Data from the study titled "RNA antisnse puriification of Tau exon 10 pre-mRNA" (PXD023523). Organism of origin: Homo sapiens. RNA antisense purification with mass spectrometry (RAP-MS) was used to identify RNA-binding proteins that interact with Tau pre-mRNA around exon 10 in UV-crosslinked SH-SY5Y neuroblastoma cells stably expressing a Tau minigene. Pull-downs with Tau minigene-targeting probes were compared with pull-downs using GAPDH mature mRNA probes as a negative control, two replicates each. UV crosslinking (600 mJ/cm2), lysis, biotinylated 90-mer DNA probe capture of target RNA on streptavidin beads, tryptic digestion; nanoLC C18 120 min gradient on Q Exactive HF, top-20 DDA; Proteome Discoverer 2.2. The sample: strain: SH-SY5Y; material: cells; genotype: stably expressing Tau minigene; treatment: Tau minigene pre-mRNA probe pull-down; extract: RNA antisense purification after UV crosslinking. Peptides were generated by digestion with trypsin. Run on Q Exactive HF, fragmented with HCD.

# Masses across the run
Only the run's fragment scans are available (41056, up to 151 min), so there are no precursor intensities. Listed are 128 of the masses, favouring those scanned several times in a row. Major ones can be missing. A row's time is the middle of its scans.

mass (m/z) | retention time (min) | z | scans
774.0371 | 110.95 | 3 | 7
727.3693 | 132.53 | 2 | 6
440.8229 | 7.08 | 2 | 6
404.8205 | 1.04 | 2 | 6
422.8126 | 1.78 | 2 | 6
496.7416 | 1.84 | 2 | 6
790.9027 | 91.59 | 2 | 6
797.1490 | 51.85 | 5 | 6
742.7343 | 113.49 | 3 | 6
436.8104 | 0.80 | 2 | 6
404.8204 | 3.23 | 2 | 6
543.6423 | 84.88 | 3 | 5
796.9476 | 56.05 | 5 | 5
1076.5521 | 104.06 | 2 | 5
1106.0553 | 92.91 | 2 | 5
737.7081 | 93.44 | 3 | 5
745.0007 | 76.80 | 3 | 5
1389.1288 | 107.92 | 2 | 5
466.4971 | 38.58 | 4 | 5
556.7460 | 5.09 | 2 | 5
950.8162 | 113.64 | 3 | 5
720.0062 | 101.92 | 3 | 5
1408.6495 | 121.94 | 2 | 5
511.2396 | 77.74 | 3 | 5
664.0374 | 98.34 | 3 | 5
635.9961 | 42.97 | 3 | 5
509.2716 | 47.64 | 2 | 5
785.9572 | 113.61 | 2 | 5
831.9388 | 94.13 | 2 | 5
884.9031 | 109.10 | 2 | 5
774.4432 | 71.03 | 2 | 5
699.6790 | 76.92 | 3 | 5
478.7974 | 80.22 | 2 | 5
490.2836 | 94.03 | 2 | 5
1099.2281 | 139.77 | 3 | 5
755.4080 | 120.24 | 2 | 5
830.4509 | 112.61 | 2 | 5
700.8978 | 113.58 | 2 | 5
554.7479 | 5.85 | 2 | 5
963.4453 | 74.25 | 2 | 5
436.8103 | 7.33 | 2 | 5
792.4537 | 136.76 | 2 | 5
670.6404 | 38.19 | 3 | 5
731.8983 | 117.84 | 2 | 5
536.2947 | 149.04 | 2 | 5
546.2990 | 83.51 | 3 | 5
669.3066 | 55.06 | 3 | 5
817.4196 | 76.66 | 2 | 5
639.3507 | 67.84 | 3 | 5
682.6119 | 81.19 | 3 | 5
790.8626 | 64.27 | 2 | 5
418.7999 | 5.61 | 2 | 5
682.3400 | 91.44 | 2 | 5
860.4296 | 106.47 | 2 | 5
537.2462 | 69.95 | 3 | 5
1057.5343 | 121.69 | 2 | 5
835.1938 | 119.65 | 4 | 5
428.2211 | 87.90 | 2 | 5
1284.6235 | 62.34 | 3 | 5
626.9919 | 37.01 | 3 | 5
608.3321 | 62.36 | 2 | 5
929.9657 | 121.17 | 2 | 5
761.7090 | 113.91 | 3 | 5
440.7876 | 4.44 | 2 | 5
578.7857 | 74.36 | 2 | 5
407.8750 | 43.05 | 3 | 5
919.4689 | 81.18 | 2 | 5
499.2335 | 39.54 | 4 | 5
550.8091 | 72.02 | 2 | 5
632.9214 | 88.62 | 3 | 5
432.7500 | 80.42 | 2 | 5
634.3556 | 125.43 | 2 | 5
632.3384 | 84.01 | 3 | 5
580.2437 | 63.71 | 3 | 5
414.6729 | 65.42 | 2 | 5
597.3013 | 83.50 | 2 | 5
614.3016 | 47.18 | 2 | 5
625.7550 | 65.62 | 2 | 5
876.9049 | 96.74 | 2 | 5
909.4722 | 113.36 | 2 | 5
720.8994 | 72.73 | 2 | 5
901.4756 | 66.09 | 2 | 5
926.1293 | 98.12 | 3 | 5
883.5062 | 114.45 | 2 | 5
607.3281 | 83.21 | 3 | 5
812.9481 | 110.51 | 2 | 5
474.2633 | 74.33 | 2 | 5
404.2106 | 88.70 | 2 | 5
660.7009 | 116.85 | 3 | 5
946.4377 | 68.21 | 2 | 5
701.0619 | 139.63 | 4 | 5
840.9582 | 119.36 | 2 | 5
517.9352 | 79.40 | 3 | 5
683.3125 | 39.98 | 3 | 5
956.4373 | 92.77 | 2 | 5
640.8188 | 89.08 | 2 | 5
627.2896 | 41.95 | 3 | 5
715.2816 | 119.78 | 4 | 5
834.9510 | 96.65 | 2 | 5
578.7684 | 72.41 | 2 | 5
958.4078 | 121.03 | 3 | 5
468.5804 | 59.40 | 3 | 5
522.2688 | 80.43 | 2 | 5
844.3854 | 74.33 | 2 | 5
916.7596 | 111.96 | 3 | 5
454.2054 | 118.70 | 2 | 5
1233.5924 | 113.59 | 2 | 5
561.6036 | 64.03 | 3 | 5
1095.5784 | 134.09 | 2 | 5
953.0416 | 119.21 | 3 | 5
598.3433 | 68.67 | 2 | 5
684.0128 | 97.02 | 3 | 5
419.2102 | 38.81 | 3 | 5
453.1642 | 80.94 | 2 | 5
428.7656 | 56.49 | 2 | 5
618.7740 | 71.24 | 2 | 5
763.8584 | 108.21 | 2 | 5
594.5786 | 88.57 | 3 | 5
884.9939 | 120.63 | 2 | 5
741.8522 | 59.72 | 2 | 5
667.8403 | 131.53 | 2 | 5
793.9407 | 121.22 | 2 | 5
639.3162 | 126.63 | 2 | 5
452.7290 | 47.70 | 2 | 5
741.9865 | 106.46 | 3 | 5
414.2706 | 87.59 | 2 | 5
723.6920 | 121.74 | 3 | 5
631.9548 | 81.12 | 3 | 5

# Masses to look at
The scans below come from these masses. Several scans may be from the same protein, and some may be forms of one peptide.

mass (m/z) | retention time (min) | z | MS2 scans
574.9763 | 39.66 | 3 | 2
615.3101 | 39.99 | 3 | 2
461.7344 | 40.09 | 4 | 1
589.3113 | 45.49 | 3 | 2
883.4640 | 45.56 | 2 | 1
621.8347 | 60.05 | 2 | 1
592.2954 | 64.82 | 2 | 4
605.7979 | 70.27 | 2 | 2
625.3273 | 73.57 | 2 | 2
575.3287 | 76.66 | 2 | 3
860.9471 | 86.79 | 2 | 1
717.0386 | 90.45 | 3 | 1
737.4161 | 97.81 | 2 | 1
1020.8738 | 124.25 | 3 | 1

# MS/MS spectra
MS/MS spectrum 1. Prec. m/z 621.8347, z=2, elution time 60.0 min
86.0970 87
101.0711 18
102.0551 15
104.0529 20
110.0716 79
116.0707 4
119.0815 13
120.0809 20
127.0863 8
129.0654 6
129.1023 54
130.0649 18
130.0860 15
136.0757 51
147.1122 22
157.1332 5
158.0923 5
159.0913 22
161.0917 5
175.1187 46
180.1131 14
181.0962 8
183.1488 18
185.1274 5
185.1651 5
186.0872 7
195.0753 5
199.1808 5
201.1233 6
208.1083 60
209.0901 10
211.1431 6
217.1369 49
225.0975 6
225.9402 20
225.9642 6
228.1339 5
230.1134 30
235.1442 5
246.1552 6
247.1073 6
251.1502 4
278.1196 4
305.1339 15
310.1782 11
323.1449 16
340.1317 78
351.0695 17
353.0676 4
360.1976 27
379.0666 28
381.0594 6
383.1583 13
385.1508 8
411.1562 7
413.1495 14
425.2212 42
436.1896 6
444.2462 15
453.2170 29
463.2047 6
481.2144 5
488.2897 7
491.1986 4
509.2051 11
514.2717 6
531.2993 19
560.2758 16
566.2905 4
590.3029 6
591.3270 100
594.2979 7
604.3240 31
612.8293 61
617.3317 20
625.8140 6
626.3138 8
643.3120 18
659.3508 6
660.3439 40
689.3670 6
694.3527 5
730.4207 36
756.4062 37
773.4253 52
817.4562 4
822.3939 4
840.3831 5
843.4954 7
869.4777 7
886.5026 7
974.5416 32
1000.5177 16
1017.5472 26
Peptide call: QPMILEK[Carbamyl]GQR
Confidence: 0.90
From: Elongation factor Tu, mitochondrial (TUFM, P49411)
What each peak is: 86.0970 immonium L/I | 101.0711 a1 | 102.0551 immonium E | 104.0529 immonium M | 158.0923 y1-NH3 | 175.1187 y1 | 208.1083 b2-H2O | 209.0901 b2-NH3 | 340.1317 b3-NH3 | 360.1976 y3 | 453.2170 b4-NH3 | 514.2717 y4-NH3 | 531.2993 y4 | 612.8293 precursor-H2O²⁺ | 643.3120 y5-NH3 | 660.3439 y5 | 694.3527 b6-H2O | 756.4062 y6-NH3 | 773.4253 y6 | 869.4777 y7-NH3 | 886.5026 y7 | 1000.5177 y8-NH3 | 1017.5472 y8

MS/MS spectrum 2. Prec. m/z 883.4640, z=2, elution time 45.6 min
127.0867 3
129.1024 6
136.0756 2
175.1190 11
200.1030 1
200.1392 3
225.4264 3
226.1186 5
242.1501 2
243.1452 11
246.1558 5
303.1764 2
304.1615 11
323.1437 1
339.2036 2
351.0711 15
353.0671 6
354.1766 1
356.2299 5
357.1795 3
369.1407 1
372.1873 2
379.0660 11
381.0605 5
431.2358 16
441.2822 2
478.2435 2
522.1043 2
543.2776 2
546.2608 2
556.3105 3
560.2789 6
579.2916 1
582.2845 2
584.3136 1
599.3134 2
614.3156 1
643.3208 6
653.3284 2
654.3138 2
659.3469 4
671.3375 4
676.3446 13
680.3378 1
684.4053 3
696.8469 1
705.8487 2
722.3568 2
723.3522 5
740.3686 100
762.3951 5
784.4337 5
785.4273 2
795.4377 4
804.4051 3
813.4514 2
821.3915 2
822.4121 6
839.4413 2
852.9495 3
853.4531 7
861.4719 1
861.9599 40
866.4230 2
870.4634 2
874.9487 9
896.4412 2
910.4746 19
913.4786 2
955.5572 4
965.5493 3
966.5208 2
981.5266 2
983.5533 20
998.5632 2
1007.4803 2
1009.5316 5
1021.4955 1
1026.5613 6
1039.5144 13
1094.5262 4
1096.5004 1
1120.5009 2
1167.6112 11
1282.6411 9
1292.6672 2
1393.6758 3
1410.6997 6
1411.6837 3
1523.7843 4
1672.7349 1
Peptide call: [Carbamyl]-AKIQDKEGIPPDQQR
Confidence: 0.50
Next best: AK[Carbamyl]IQDKEGIPPDQQR (confidence 0.40)
Localization is not certain.
From: Ubiquitin-ribosomal protein eL40 fusion protein (UBA52, P62987) (or a close relative)
What each peak is for the leading candidate: 175.1190 y1 | 226.1186 b2-NH3 | 242.1501 int(IQ) | 243.1452 b2 | 303.1764 y2 | 339.2036 b3-NH3 | 356.2299 b3 | 357.1795 int(IQD) | 372.1873 int(QDK) | 431.2358 y3 | 546.2608 y4 | 582.2845 b5-NH3 | 584.3136 y10²⁺ | 599.3134 b5 | 643.3208 y5 | 659.3469 b12-H2O²⁺ | 696.8469 y12-H2O²⁺ | 705.8487 y12²⁺ | 722.3568 y6-H2O | 740.3686 y6 | 762.3951 y13²⁺ | 853.4531 y7 | 874.9487 precursor-NH3²⁺ | 896.4412 b8-NH3 | 910.4746 y8 | 913.4786 b8 | 998.5632 a9 | 1009.5316 b9-NH3 | 1026.5613 b9 | 1039.5144 y9 | 1167.6112 y10 | 1282.6411 y11 | 1393.6758 y12-NH3 | 1410.6997 y12 | 1523.7843 y13

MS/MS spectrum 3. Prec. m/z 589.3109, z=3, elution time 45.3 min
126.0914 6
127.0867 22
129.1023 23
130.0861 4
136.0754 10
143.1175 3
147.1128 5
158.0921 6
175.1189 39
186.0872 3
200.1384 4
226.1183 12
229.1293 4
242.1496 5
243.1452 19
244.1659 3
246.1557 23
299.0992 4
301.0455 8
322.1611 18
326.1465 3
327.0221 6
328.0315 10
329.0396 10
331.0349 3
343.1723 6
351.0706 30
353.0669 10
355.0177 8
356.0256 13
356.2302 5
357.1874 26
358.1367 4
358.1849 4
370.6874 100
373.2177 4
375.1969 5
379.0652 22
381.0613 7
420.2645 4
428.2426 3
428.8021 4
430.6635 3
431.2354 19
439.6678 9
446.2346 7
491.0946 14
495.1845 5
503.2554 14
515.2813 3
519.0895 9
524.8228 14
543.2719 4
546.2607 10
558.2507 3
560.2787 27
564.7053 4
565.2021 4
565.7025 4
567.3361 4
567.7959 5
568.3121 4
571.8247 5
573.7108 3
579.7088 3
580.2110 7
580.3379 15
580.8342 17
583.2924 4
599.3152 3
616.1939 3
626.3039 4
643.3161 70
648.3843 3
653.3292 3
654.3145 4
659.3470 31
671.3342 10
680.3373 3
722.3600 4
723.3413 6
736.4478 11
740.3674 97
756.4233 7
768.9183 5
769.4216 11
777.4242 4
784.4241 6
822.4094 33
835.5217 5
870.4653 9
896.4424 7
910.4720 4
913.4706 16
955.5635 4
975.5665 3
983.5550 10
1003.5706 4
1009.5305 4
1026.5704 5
Peptide call: AK[Carbamyl]IQDKEGIPPDQQR
Confidence: 0.85
Next best: none of these (confidence 0.15)
From: Ubiquitin-ribosomal protein eL40 fusion protein (UBA52, P62987) (or a close relative)
What each peak is: 158.0921 y1-NH3 | 175.1189 y1 | 226.1183 b2-NH3 | 242.1496 int(IQ) | 243.1452 b2 | 322.1611 y5²⁺ | 356.2302 b3 | 370.6874 y6²⁺ | 431.2354 y3 | 546.2607 y4 | 599.3152 b5 | 643.3161 y5 | 659.3470 b12-H2O²⁺ | 722.3600 y6-H2O | 723.3413 y6-NH3 | 740.3674 y6 | 896.4424 b8-NH3 | 910.4720 y8 | 913.4706 b8 | 1009.5305 b9-NH3

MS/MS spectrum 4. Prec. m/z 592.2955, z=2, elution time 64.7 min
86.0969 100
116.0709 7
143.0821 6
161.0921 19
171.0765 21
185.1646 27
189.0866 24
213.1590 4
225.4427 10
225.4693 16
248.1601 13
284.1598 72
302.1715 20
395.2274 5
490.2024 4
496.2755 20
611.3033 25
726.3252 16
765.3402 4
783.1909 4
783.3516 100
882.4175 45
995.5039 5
Peptide call: TSLYLAASASAE
Confidence: 0.60
Next best: none of these (confidence 0.40)
From: Solute carrier family 25 member 3 (SLC25A3, Q00325), if the peptide is right
What each peak is: 86.0969 immonium L/I | 143.0821 int(AA) | 161.0921 a2 | 171.0765 b2-H2O | 189.0866 b2 | 284.1598 b3-H2O | 302.1715 b3 | 882.4175 y9 | 995.5039 y10

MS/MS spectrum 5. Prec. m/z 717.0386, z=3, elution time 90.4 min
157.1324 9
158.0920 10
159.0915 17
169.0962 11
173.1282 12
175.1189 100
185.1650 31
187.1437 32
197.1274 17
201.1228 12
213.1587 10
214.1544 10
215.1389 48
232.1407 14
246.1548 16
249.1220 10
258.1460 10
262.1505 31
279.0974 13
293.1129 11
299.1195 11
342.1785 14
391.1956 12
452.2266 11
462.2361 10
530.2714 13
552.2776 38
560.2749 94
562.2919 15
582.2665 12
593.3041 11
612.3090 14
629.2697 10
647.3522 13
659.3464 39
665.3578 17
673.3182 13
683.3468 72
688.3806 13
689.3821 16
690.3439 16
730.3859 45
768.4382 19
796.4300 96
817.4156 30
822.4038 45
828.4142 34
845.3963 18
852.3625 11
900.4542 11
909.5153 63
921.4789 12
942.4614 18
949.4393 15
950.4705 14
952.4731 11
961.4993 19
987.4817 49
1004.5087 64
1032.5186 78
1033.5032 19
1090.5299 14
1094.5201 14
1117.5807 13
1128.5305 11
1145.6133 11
Peptide call: MRIESLSSQLSNLQK[Carbamyl]ESR
Confidence: 0.90
From: Lamin-B1 (LMNB1, P20700)
What each peak is: 158.0920 y1-NH3 | 175.1189 y1 | 201.1228 b3²⁺ | 262.1505 y2 | 391.1956 y3 | 530.2714 b4 | 562.2919 y4 | 673.3182 y5-NH3 | 690.3439 y5 | 730.3859 b6 | 817.4156 b7 | 900.4542 y7-NH3 | 987.4817 y8-NH3 | 1004.5087 y8 | 1032.5186 b9 | 1117.5807 y9 | 1145.6133 b10

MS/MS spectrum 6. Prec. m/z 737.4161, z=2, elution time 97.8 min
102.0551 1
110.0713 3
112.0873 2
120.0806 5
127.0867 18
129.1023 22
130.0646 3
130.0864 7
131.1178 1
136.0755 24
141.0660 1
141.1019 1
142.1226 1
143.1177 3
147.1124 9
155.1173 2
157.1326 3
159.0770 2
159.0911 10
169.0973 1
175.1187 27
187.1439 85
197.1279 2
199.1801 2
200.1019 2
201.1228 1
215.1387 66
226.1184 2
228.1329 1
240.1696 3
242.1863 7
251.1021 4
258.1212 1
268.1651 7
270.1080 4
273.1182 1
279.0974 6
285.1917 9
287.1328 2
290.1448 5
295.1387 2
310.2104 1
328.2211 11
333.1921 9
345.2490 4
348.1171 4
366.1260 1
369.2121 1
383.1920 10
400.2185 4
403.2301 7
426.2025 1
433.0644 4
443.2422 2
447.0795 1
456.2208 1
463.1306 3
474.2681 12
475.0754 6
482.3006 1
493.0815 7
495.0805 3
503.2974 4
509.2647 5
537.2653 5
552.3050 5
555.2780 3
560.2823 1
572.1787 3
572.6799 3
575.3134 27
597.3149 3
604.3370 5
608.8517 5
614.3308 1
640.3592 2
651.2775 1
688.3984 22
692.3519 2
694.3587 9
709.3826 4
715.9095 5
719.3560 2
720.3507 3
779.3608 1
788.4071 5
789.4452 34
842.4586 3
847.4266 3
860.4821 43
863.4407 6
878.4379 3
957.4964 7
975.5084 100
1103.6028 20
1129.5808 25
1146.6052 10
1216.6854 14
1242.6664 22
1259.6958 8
Peptide call: TILK[Carbamyl]DATLTALDR
Confidence: 0.90
From: Trifunctional enzyme subunit alpha, mitochondrial (HADHA, P40939)
What each peak is: 112.0873 immonium R-NH3 | 175.1187 y1 | 187.1439 a2 | 197.1279 b2-H2O | 215.1387 b2 | 273.1182 y2-NH3 | 285.1917 int(LK[Carbamyl]) | 287.1328 int(K[Carbamyl]D) | 290.1448 y2 | 310.2104 b3-H2O | 328.2211 b3 | 400.2185 int(LK[Carbamyl]D) | 403.2301 y3 | 474.2681 y4 | 482.3006 b4-NH3 | 575.3134 y5 | 688.3984 y6 | 789.4452 y7 | 860.4821 y8 | 957.4964 y9-H2O | 975.5084 y9 | 1129.5808 y10-NH3 | 1146.6052 y10 | 1242.6664 y11-NH3 | 1259.6958 y11

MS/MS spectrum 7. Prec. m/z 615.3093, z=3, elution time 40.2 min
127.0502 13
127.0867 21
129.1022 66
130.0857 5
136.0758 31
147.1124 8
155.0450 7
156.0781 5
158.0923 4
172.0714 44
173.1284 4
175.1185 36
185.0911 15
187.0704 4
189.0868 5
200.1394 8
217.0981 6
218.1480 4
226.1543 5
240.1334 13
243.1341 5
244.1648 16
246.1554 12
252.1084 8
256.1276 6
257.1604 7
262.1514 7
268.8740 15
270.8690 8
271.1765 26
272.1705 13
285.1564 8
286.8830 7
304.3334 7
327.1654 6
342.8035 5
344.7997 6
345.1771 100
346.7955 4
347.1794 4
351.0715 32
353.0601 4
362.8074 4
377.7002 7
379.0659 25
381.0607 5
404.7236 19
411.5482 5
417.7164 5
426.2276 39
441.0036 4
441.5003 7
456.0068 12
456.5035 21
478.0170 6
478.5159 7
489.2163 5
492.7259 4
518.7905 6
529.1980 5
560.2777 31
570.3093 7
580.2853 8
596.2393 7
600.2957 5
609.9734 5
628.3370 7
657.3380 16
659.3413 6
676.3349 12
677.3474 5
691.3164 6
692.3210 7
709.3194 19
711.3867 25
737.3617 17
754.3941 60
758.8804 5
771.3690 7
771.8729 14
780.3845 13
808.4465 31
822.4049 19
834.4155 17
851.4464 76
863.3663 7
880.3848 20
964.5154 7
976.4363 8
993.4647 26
Peptide call: GNIETNHNLPPSHK[Carbamyl]SR
Confidence: 0.90
From: Isocitrate dehydrogenase [NAD] subunit gamma, mitochondrial (IDH3G, P51553)
What each peak is: 155.0450 b2-NH3 | 158.0923 y1-NH3 | 172.0714 b2 | 175.1185 y1 | 257.1604 a3 | 262.1514 y2 | 285.1564 b3 | 377.7002 y6²⁺ | 417.7164 y7-NH3²⁺ | 426.2276 y7²⁺ | 570.3093 y4 | 580.2853 int(PSHK[Carbamyl]S) | 657.3380 y5 | 737.3617 y6-NH3 | 754.3941 y6 | 771.8729 y13-NH3²⁺ | 780.3845 y13²⁺ | 834.4155 y7-NH3 | 851.4464 y7 | 863.3663 b8-NH3 | 880.3848 b8 | 976.4363 b9-NH3 | 993.4647 b9

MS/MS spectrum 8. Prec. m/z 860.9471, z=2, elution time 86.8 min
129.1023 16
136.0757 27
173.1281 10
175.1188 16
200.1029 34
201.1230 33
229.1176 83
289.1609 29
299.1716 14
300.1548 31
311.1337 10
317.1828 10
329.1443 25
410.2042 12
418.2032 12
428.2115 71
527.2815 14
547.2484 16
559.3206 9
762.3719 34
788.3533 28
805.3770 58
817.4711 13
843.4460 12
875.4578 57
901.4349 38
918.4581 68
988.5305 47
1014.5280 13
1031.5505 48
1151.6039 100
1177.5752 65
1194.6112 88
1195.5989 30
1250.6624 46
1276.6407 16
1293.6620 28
Peptide call: VEAQVYILSK[Carbamyl]EEGGR
Confidence: 0.90
From: Elongation factor Tu, mitochondrial (TUFM, P49411)
What each peak is: 136.0757 immonium Y | 175.1188 y1 | 200.1029 int(AQ) | 201.1230 a2 | 229.1176 b2 | 289.1609 y3 | 299.1716 int(AQV) | 300.1548 b3 | 311.1337 int(EAQ-H2O) | 329.1443 int(EAQ) | 410.2042 b4-H2O | 418.2032 y4 | 428.2115 b4 | 527.2815 b5 | 547.2484 y5 | 788.3533 y7-NH3 | 805.3770 y7 | 901.4349 y8-NH3 | 918.4581 y8 | 1014.5280 y9-NH3 | 1031.5505 y9 | 1177.5752 y10-NH3 | 1194.6112 y10 | 1276.6407 y11-NH3 | 1293.6620 y11

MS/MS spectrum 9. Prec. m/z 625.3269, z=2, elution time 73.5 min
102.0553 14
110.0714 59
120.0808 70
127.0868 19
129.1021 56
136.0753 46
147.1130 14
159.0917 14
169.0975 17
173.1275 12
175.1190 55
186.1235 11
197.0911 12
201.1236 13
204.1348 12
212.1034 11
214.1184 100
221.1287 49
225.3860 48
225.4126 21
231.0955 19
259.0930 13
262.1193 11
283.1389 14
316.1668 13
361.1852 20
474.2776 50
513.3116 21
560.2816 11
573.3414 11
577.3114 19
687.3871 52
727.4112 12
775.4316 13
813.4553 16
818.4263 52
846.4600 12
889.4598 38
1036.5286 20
Peptide call: VNFAMNVGK[Carbamyl]AR
Confidence: 0.90
From: Pyruvate kinase PKM (PKM, P14618)
What each peak is: 120.0808 immonium F | 175.1190 y1 | 186.1235 a2 | 197.0911 b2-NH3 | 214.1184 b2 | 262.1193 int(NF) | 361.1852 b3 | 474.2776 y4 | 573.3414 y5 | 687.3871 y6 | 818.4263 y7 | 889.4598 y8 | 1036.5286 y9

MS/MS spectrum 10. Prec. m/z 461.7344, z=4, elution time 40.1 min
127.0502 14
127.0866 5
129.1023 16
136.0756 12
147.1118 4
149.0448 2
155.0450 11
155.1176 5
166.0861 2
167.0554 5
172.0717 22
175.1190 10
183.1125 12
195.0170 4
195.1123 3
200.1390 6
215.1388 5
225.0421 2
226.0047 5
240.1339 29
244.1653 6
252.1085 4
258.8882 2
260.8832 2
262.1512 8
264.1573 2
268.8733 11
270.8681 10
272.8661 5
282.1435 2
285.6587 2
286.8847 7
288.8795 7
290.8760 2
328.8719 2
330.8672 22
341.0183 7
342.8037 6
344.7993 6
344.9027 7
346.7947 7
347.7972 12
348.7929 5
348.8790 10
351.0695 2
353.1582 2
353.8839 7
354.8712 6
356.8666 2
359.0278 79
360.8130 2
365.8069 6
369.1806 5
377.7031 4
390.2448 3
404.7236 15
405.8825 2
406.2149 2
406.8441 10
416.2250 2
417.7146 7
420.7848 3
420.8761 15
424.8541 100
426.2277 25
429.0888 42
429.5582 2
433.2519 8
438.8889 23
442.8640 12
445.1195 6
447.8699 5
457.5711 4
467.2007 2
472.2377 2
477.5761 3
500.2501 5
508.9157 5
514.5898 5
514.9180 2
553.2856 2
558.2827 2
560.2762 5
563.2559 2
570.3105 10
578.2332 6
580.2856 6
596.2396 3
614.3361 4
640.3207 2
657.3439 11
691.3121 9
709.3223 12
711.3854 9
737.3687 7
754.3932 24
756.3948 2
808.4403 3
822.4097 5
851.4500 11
Same neutral mass as scan 7, in a different charge state and at about the same time. Shared peaks include that scan's y1, y2, y4, y5, y6, y6²⁺, y7 and y7²⁺.
Peptide call: GNIETNHNLPPSHK[Carbamyl]SR
Confidence: 0.90
From: Isocitrate dehydrogenase [NAD] subunit gamma, mitochondrial (IDH3G, P51553)
What each peak is: 155.0450 b2-NH3 | 172.0717 b2 | 175.1190 y1 | 262.1512 y2 | 285.6587 y4²⁺ | 377.7031 y6²⁺ | 405.8825 y10³⁺ | 406.2149 y10³⁺ 13C | 416.2250 y3-NH3 | 417.7146 y7-NH3²⁺ | 426.2277 y7²⁺ | 433.2519 y3 | 477.5761 y12³⁺ | 553.2856 y4-NH3 | 558.2827 y14³⁺ | 570.3105 y4 | 640.3207 y5-NH3 | 657.3439 y5 | 737.3687 y6-NH3 | 754.3932 y6 | 851.4500 y7

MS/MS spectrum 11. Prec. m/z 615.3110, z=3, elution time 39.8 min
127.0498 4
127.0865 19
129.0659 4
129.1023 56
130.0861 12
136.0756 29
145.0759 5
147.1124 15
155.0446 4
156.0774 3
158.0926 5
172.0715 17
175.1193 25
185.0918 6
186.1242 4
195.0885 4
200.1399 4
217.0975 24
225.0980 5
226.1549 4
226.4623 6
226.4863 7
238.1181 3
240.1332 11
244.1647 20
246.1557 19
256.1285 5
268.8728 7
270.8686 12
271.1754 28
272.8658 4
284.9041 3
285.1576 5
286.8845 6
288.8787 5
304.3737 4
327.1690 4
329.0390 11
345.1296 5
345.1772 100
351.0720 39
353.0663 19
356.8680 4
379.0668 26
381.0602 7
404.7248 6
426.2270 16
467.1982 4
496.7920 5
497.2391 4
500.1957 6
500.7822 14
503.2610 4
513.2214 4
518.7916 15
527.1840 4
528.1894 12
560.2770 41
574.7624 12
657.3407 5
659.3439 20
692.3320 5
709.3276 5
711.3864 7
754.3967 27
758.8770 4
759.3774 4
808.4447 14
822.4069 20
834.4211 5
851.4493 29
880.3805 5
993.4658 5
Peptide call: GNIETNHNLPPSHK[Carbamyl]SR
Confidence: 0.40
Next best: none of these (confidence 0.60)
From: Isocitrate dehydrogenase [NAD] subunit gamma, mitochondrial (IDH3G, P51553), if the peptide is right
What each peak is: 155.0446 b2-NH3 | 158.0926 y1-NH3 | 172.0715 b2 | 175.1193 y1 | 285.1576 b3 | 426.2270 y7²⁺ | 497.2391 b9²⁺ | 657.3407 y5 | 754.3967 y6 | 834.4211 y7-NH3 | 851.4493 y7 | 880.3805 b8 | 993.4658 b9

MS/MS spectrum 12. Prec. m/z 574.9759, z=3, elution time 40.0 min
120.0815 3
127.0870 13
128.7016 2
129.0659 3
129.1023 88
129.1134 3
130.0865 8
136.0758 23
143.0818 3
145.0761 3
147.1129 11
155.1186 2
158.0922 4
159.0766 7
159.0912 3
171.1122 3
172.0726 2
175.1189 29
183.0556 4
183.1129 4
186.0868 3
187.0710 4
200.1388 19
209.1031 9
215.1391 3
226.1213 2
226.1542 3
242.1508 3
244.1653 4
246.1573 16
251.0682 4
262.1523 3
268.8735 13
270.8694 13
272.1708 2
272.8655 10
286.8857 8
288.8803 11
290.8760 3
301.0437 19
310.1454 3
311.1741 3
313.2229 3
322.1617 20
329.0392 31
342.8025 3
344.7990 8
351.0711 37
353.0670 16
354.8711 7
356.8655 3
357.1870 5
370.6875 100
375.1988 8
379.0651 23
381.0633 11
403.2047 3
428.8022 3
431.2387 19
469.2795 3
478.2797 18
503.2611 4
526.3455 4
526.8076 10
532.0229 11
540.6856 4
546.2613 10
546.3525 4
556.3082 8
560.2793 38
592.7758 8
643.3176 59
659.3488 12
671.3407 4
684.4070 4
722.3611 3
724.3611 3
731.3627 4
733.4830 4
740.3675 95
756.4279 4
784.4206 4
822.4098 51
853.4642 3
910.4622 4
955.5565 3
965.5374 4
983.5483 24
Relative to scan 3, the neutral mass is about 43.00 Da lighter. Shared peaks include scan 3's y1, y3, y4, y5, y5²⁺, y6, y6²⁺ and y8. Moved by the same mass: that scan's b2 to 200.1388, b3 to 313.2229, b5 to 556.3082.
Peptide call: AKIQDKEGIPPDQQR
Confidence: 0.99
From: Ubiquitin-ribosomal protein eL40 fusion protein (UBA52, P62987) (or a close relative)
What each peak is: 129.1134 immonium R | 158.0922 y1-NH3 | 175.1189 y1 | 183.1129 b2-NH3 | 200.1388 b2 | 313.2229 b3 | 322.1617 y5²⁺ | 370.6875 y6²⁺ | 431.2387 y3 | 546.2613 y4 | 556.3082 b5 | 643.3176 y5 | 684.4070 b6 | 722.3611 y6-H2O | 740.3675 y6 | 910.4622 y8 | 955.5565 a9 | 965.5374 b9-H2O | 983.5483 b9

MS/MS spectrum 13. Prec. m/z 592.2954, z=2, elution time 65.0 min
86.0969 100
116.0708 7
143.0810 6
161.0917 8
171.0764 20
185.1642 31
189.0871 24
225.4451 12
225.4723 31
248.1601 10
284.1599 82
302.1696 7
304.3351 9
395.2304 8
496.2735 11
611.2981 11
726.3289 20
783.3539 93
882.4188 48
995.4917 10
Peptide call: TSLYLAASASAE
Confidence: 0.60
Next best: none of these (confidence 0.40)
From: Solute carrier family 25 member 3 (SLC25A3, Q00325), if the peptide is right
What each peak is: 86.0969 immonium L/I | 143.0810 int(AA) | 161.0917 a2 | 171.0764 b2-H2O | 189.0871 b2 | 284.1599 b3-H2O | 302.1696 b3 | 882.4188 y9 | 995.4917 y10

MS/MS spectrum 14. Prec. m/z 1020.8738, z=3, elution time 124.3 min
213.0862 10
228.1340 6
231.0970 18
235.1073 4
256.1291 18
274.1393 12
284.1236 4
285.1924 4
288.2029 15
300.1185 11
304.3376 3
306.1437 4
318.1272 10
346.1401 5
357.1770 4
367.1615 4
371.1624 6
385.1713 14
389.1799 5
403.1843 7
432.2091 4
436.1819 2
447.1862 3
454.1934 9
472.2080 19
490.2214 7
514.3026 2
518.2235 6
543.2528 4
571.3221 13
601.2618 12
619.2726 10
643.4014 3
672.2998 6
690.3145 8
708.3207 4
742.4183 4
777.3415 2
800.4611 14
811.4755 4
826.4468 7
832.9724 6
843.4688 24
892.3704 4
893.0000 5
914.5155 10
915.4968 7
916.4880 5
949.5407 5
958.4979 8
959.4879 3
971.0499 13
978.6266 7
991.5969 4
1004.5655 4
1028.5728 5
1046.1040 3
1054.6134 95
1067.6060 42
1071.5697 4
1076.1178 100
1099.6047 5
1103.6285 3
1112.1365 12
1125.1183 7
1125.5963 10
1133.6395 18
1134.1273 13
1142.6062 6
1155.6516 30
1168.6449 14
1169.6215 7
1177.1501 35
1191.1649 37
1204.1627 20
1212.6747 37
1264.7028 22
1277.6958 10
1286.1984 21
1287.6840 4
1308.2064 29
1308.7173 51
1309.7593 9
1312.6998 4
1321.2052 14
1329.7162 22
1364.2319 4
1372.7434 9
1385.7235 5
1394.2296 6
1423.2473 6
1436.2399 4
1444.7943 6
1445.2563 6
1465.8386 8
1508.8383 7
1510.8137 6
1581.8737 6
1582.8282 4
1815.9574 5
Peptide call: TATESFASDPILYRPVAVALDTK[Carbamyl]GPEIR
Confidence: 0.70
Next best: none of these (confidence 0.30)
From: Pyruvate kinase PKM (PKM, P14618), if the peptide is right
What each peak is: 213.0862 int(DP) | 231.0970 int(TE) | 235.1073 int(SF) | 256.1291 b3-H2O | 274.1393 b3 | 284.1236 int(GPE) | 288.2029 y2 | 300.1185 int(SDP) | 306.1437 int(SFA) | 318.1272 int(TES) | 385.1713 b4-H2O | 403.1843 b4 | 472.2080 b5-H2O | 490.2214 b5 | 514.3026 y4 | 571.3221 y5 | 619.2726 b6-H2O | 690.3145 b7-H2O | 708.3207 b7 | 742.4183 y6 | 777.3415 b8-H2O | 826.4468 y7-NH3 | 832.9724 y15²⁺ | 843.4688 y7 | 892.3704 b9-H2O | 914.5155 y16²⁺ | 958.4979 y8 | 971.0499 y17²⁺ | 1067.6060 y19-NH3²⁺ | 1071.5697 y9 | 1076.1178 y19²⁺ | 1125.1183 y20-NH3²⁺ | 1125.5963 y10-NH3 | 1133.6395 y20²⁺ | 1142.6062 y10 | 1168.6449 y21-NH3²⁺ | 1177.1501 y21²⁺ | 1204.1627 y22-NH3²⁺ | 1212.6747 y22²⁺ | 1277.6958 y23-NH3²⁺ | 1286.1984 y23²⁺ | 1312.6998 y12 | 1321.2052 y24-NH3²⁺ | 1329.7162 y24²⁺ | 1385.7235 y25-NH3²⁺ | 1394.2296 y25²⁺ | 1436.2399 y26-NH3²⁺ | 1508.8383 y14

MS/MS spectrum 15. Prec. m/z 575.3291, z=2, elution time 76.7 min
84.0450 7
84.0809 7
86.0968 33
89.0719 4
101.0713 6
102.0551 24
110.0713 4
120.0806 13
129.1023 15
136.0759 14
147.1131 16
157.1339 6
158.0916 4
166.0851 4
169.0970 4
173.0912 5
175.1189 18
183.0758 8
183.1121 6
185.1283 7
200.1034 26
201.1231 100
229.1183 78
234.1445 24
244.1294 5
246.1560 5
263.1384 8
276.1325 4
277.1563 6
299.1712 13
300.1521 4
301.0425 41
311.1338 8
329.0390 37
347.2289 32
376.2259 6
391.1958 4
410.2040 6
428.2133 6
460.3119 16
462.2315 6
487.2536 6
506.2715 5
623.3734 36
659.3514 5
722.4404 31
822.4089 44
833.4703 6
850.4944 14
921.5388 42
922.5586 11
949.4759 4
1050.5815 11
Against scan 8, the neutral mass is about 571.24 Da lighter. Shared peaks include scan 8's b2, b3 and b4. Moved by the same mass: that scan's y7 to 234.1445 (y2 here), y8 to 347.2289 (y3 here), y9 to 460.3119 (y4 here), y10 to 623.3734 (y5 here), y11 to 722.4404 (y6 here).
Peptide call: VEAQVYILSK
Confidence: 0.99
From: Elongation factor Tu, mitochondrial (TUFM, P49411)
What each peak is: 84.0450 immonium E-H2O | 84.0809 immonium K-NH3 | 86.0968 immonium L/I | 101.0713 immonium Q | 102.0551 immonium E | 129.1023 y1-H2O | 136.0759 immonium Y | 147.1131 y1 | 200.1034 int(AQ) | 201.1231 a2 | 229.1183 b2 | 234.1445 y2 | 263.1384 int(VY) | 277.1563 int(YI) | 299.1712 int(AQV) | 300.1521 b3 | 347.2289 y3 | 391.1958 int(QVY) | 410.2040 b4-H2O | 428.2133 b4 | 460.3119 y4 | 462.2315 int(AQVY) | 623.3734 y5 | 722.4404 y6 | 833.4703 y7-NH3 | 850.4944 y7 | 921.5388 y8 | 1050.5815 y9

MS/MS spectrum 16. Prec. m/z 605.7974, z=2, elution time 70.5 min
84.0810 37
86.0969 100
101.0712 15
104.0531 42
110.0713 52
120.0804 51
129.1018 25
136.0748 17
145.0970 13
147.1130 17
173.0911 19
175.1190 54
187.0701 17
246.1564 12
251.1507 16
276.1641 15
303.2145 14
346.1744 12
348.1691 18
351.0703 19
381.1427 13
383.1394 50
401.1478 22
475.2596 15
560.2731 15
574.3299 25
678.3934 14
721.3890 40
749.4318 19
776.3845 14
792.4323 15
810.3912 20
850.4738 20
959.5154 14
Peptide call: EGMTAFVEK[Carbamyl]R
Confidence: 0.80
Next best: none of these (confidence 0.20)
From: Enoyl-CoA hydratase, mitochondrial (ECHS1, P30084), if the peptide is right
What each peak is: 104.0531 immonium M | 120.0804 immonium F | 175.1190 y1 | 187.0701 b2 | 401.1478 b4-H2O | 475.2596 y3 | 574.3299 y4 | 721.3890 y5 | 792.4323 y6

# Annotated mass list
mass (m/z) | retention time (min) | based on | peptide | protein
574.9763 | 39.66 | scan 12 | AKIQDKEGIPPDQQR | UBA52 (or a close relative)
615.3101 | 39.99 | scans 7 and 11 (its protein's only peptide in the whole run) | GNIETNHNLPPSHK[Carbamyl]SR | IDH3G (rests on one peptide)
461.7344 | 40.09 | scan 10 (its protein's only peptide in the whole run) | GNIETNHNLPPSHK[Carbamyl]SR | IDH3G (rests on one peptide)
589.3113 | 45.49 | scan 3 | AK[Carbamyl]IQDKEGIPPDQQR | UBA52 (or a close relative)
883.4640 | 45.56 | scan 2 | [Carbamyl]-AKIQDKEGIPPDQQR (site uncertain) | UBA52 (or a close relative)
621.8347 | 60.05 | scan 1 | QPMILEK[Carbamyl]GQR | TUFM
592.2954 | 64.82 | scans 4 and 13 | TSLYLAASASAE (uncertain) | SLC25A3, if the peptide is right
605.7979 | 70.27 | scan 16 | EGMTAFVEK[Carbamyl]R (uncertain) | ECHS1, if the peptide is right
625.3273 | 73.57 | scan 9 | VNFAMNVGK[Carbamyl]AR | PKM
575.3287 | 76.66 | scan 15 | VEAQVYILSK | TUFM
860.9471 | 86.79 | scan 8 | VEAQVYILSK[Carbamyl]EEGGR | TUFM
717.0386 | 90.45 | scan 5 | MRIESLSSQLSNLQK[Carbamyl]ESR | LMNB1
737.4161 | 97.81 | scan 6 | TILK[Carbamyl]DATLTALDR | HADHA
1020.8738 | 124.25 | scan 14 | TATESFASDPILYRPVAVALDTK[Carbamyl]GPEIR (uncertain) | PKM, if the peptide is right

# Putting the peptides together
- Scans 1, 8 and 15: 3 peptides of Elongation factor Tu, mitochondrial (TUFM, P49411). These scans cover residues 355-369 and 415-424 of its 455 residues.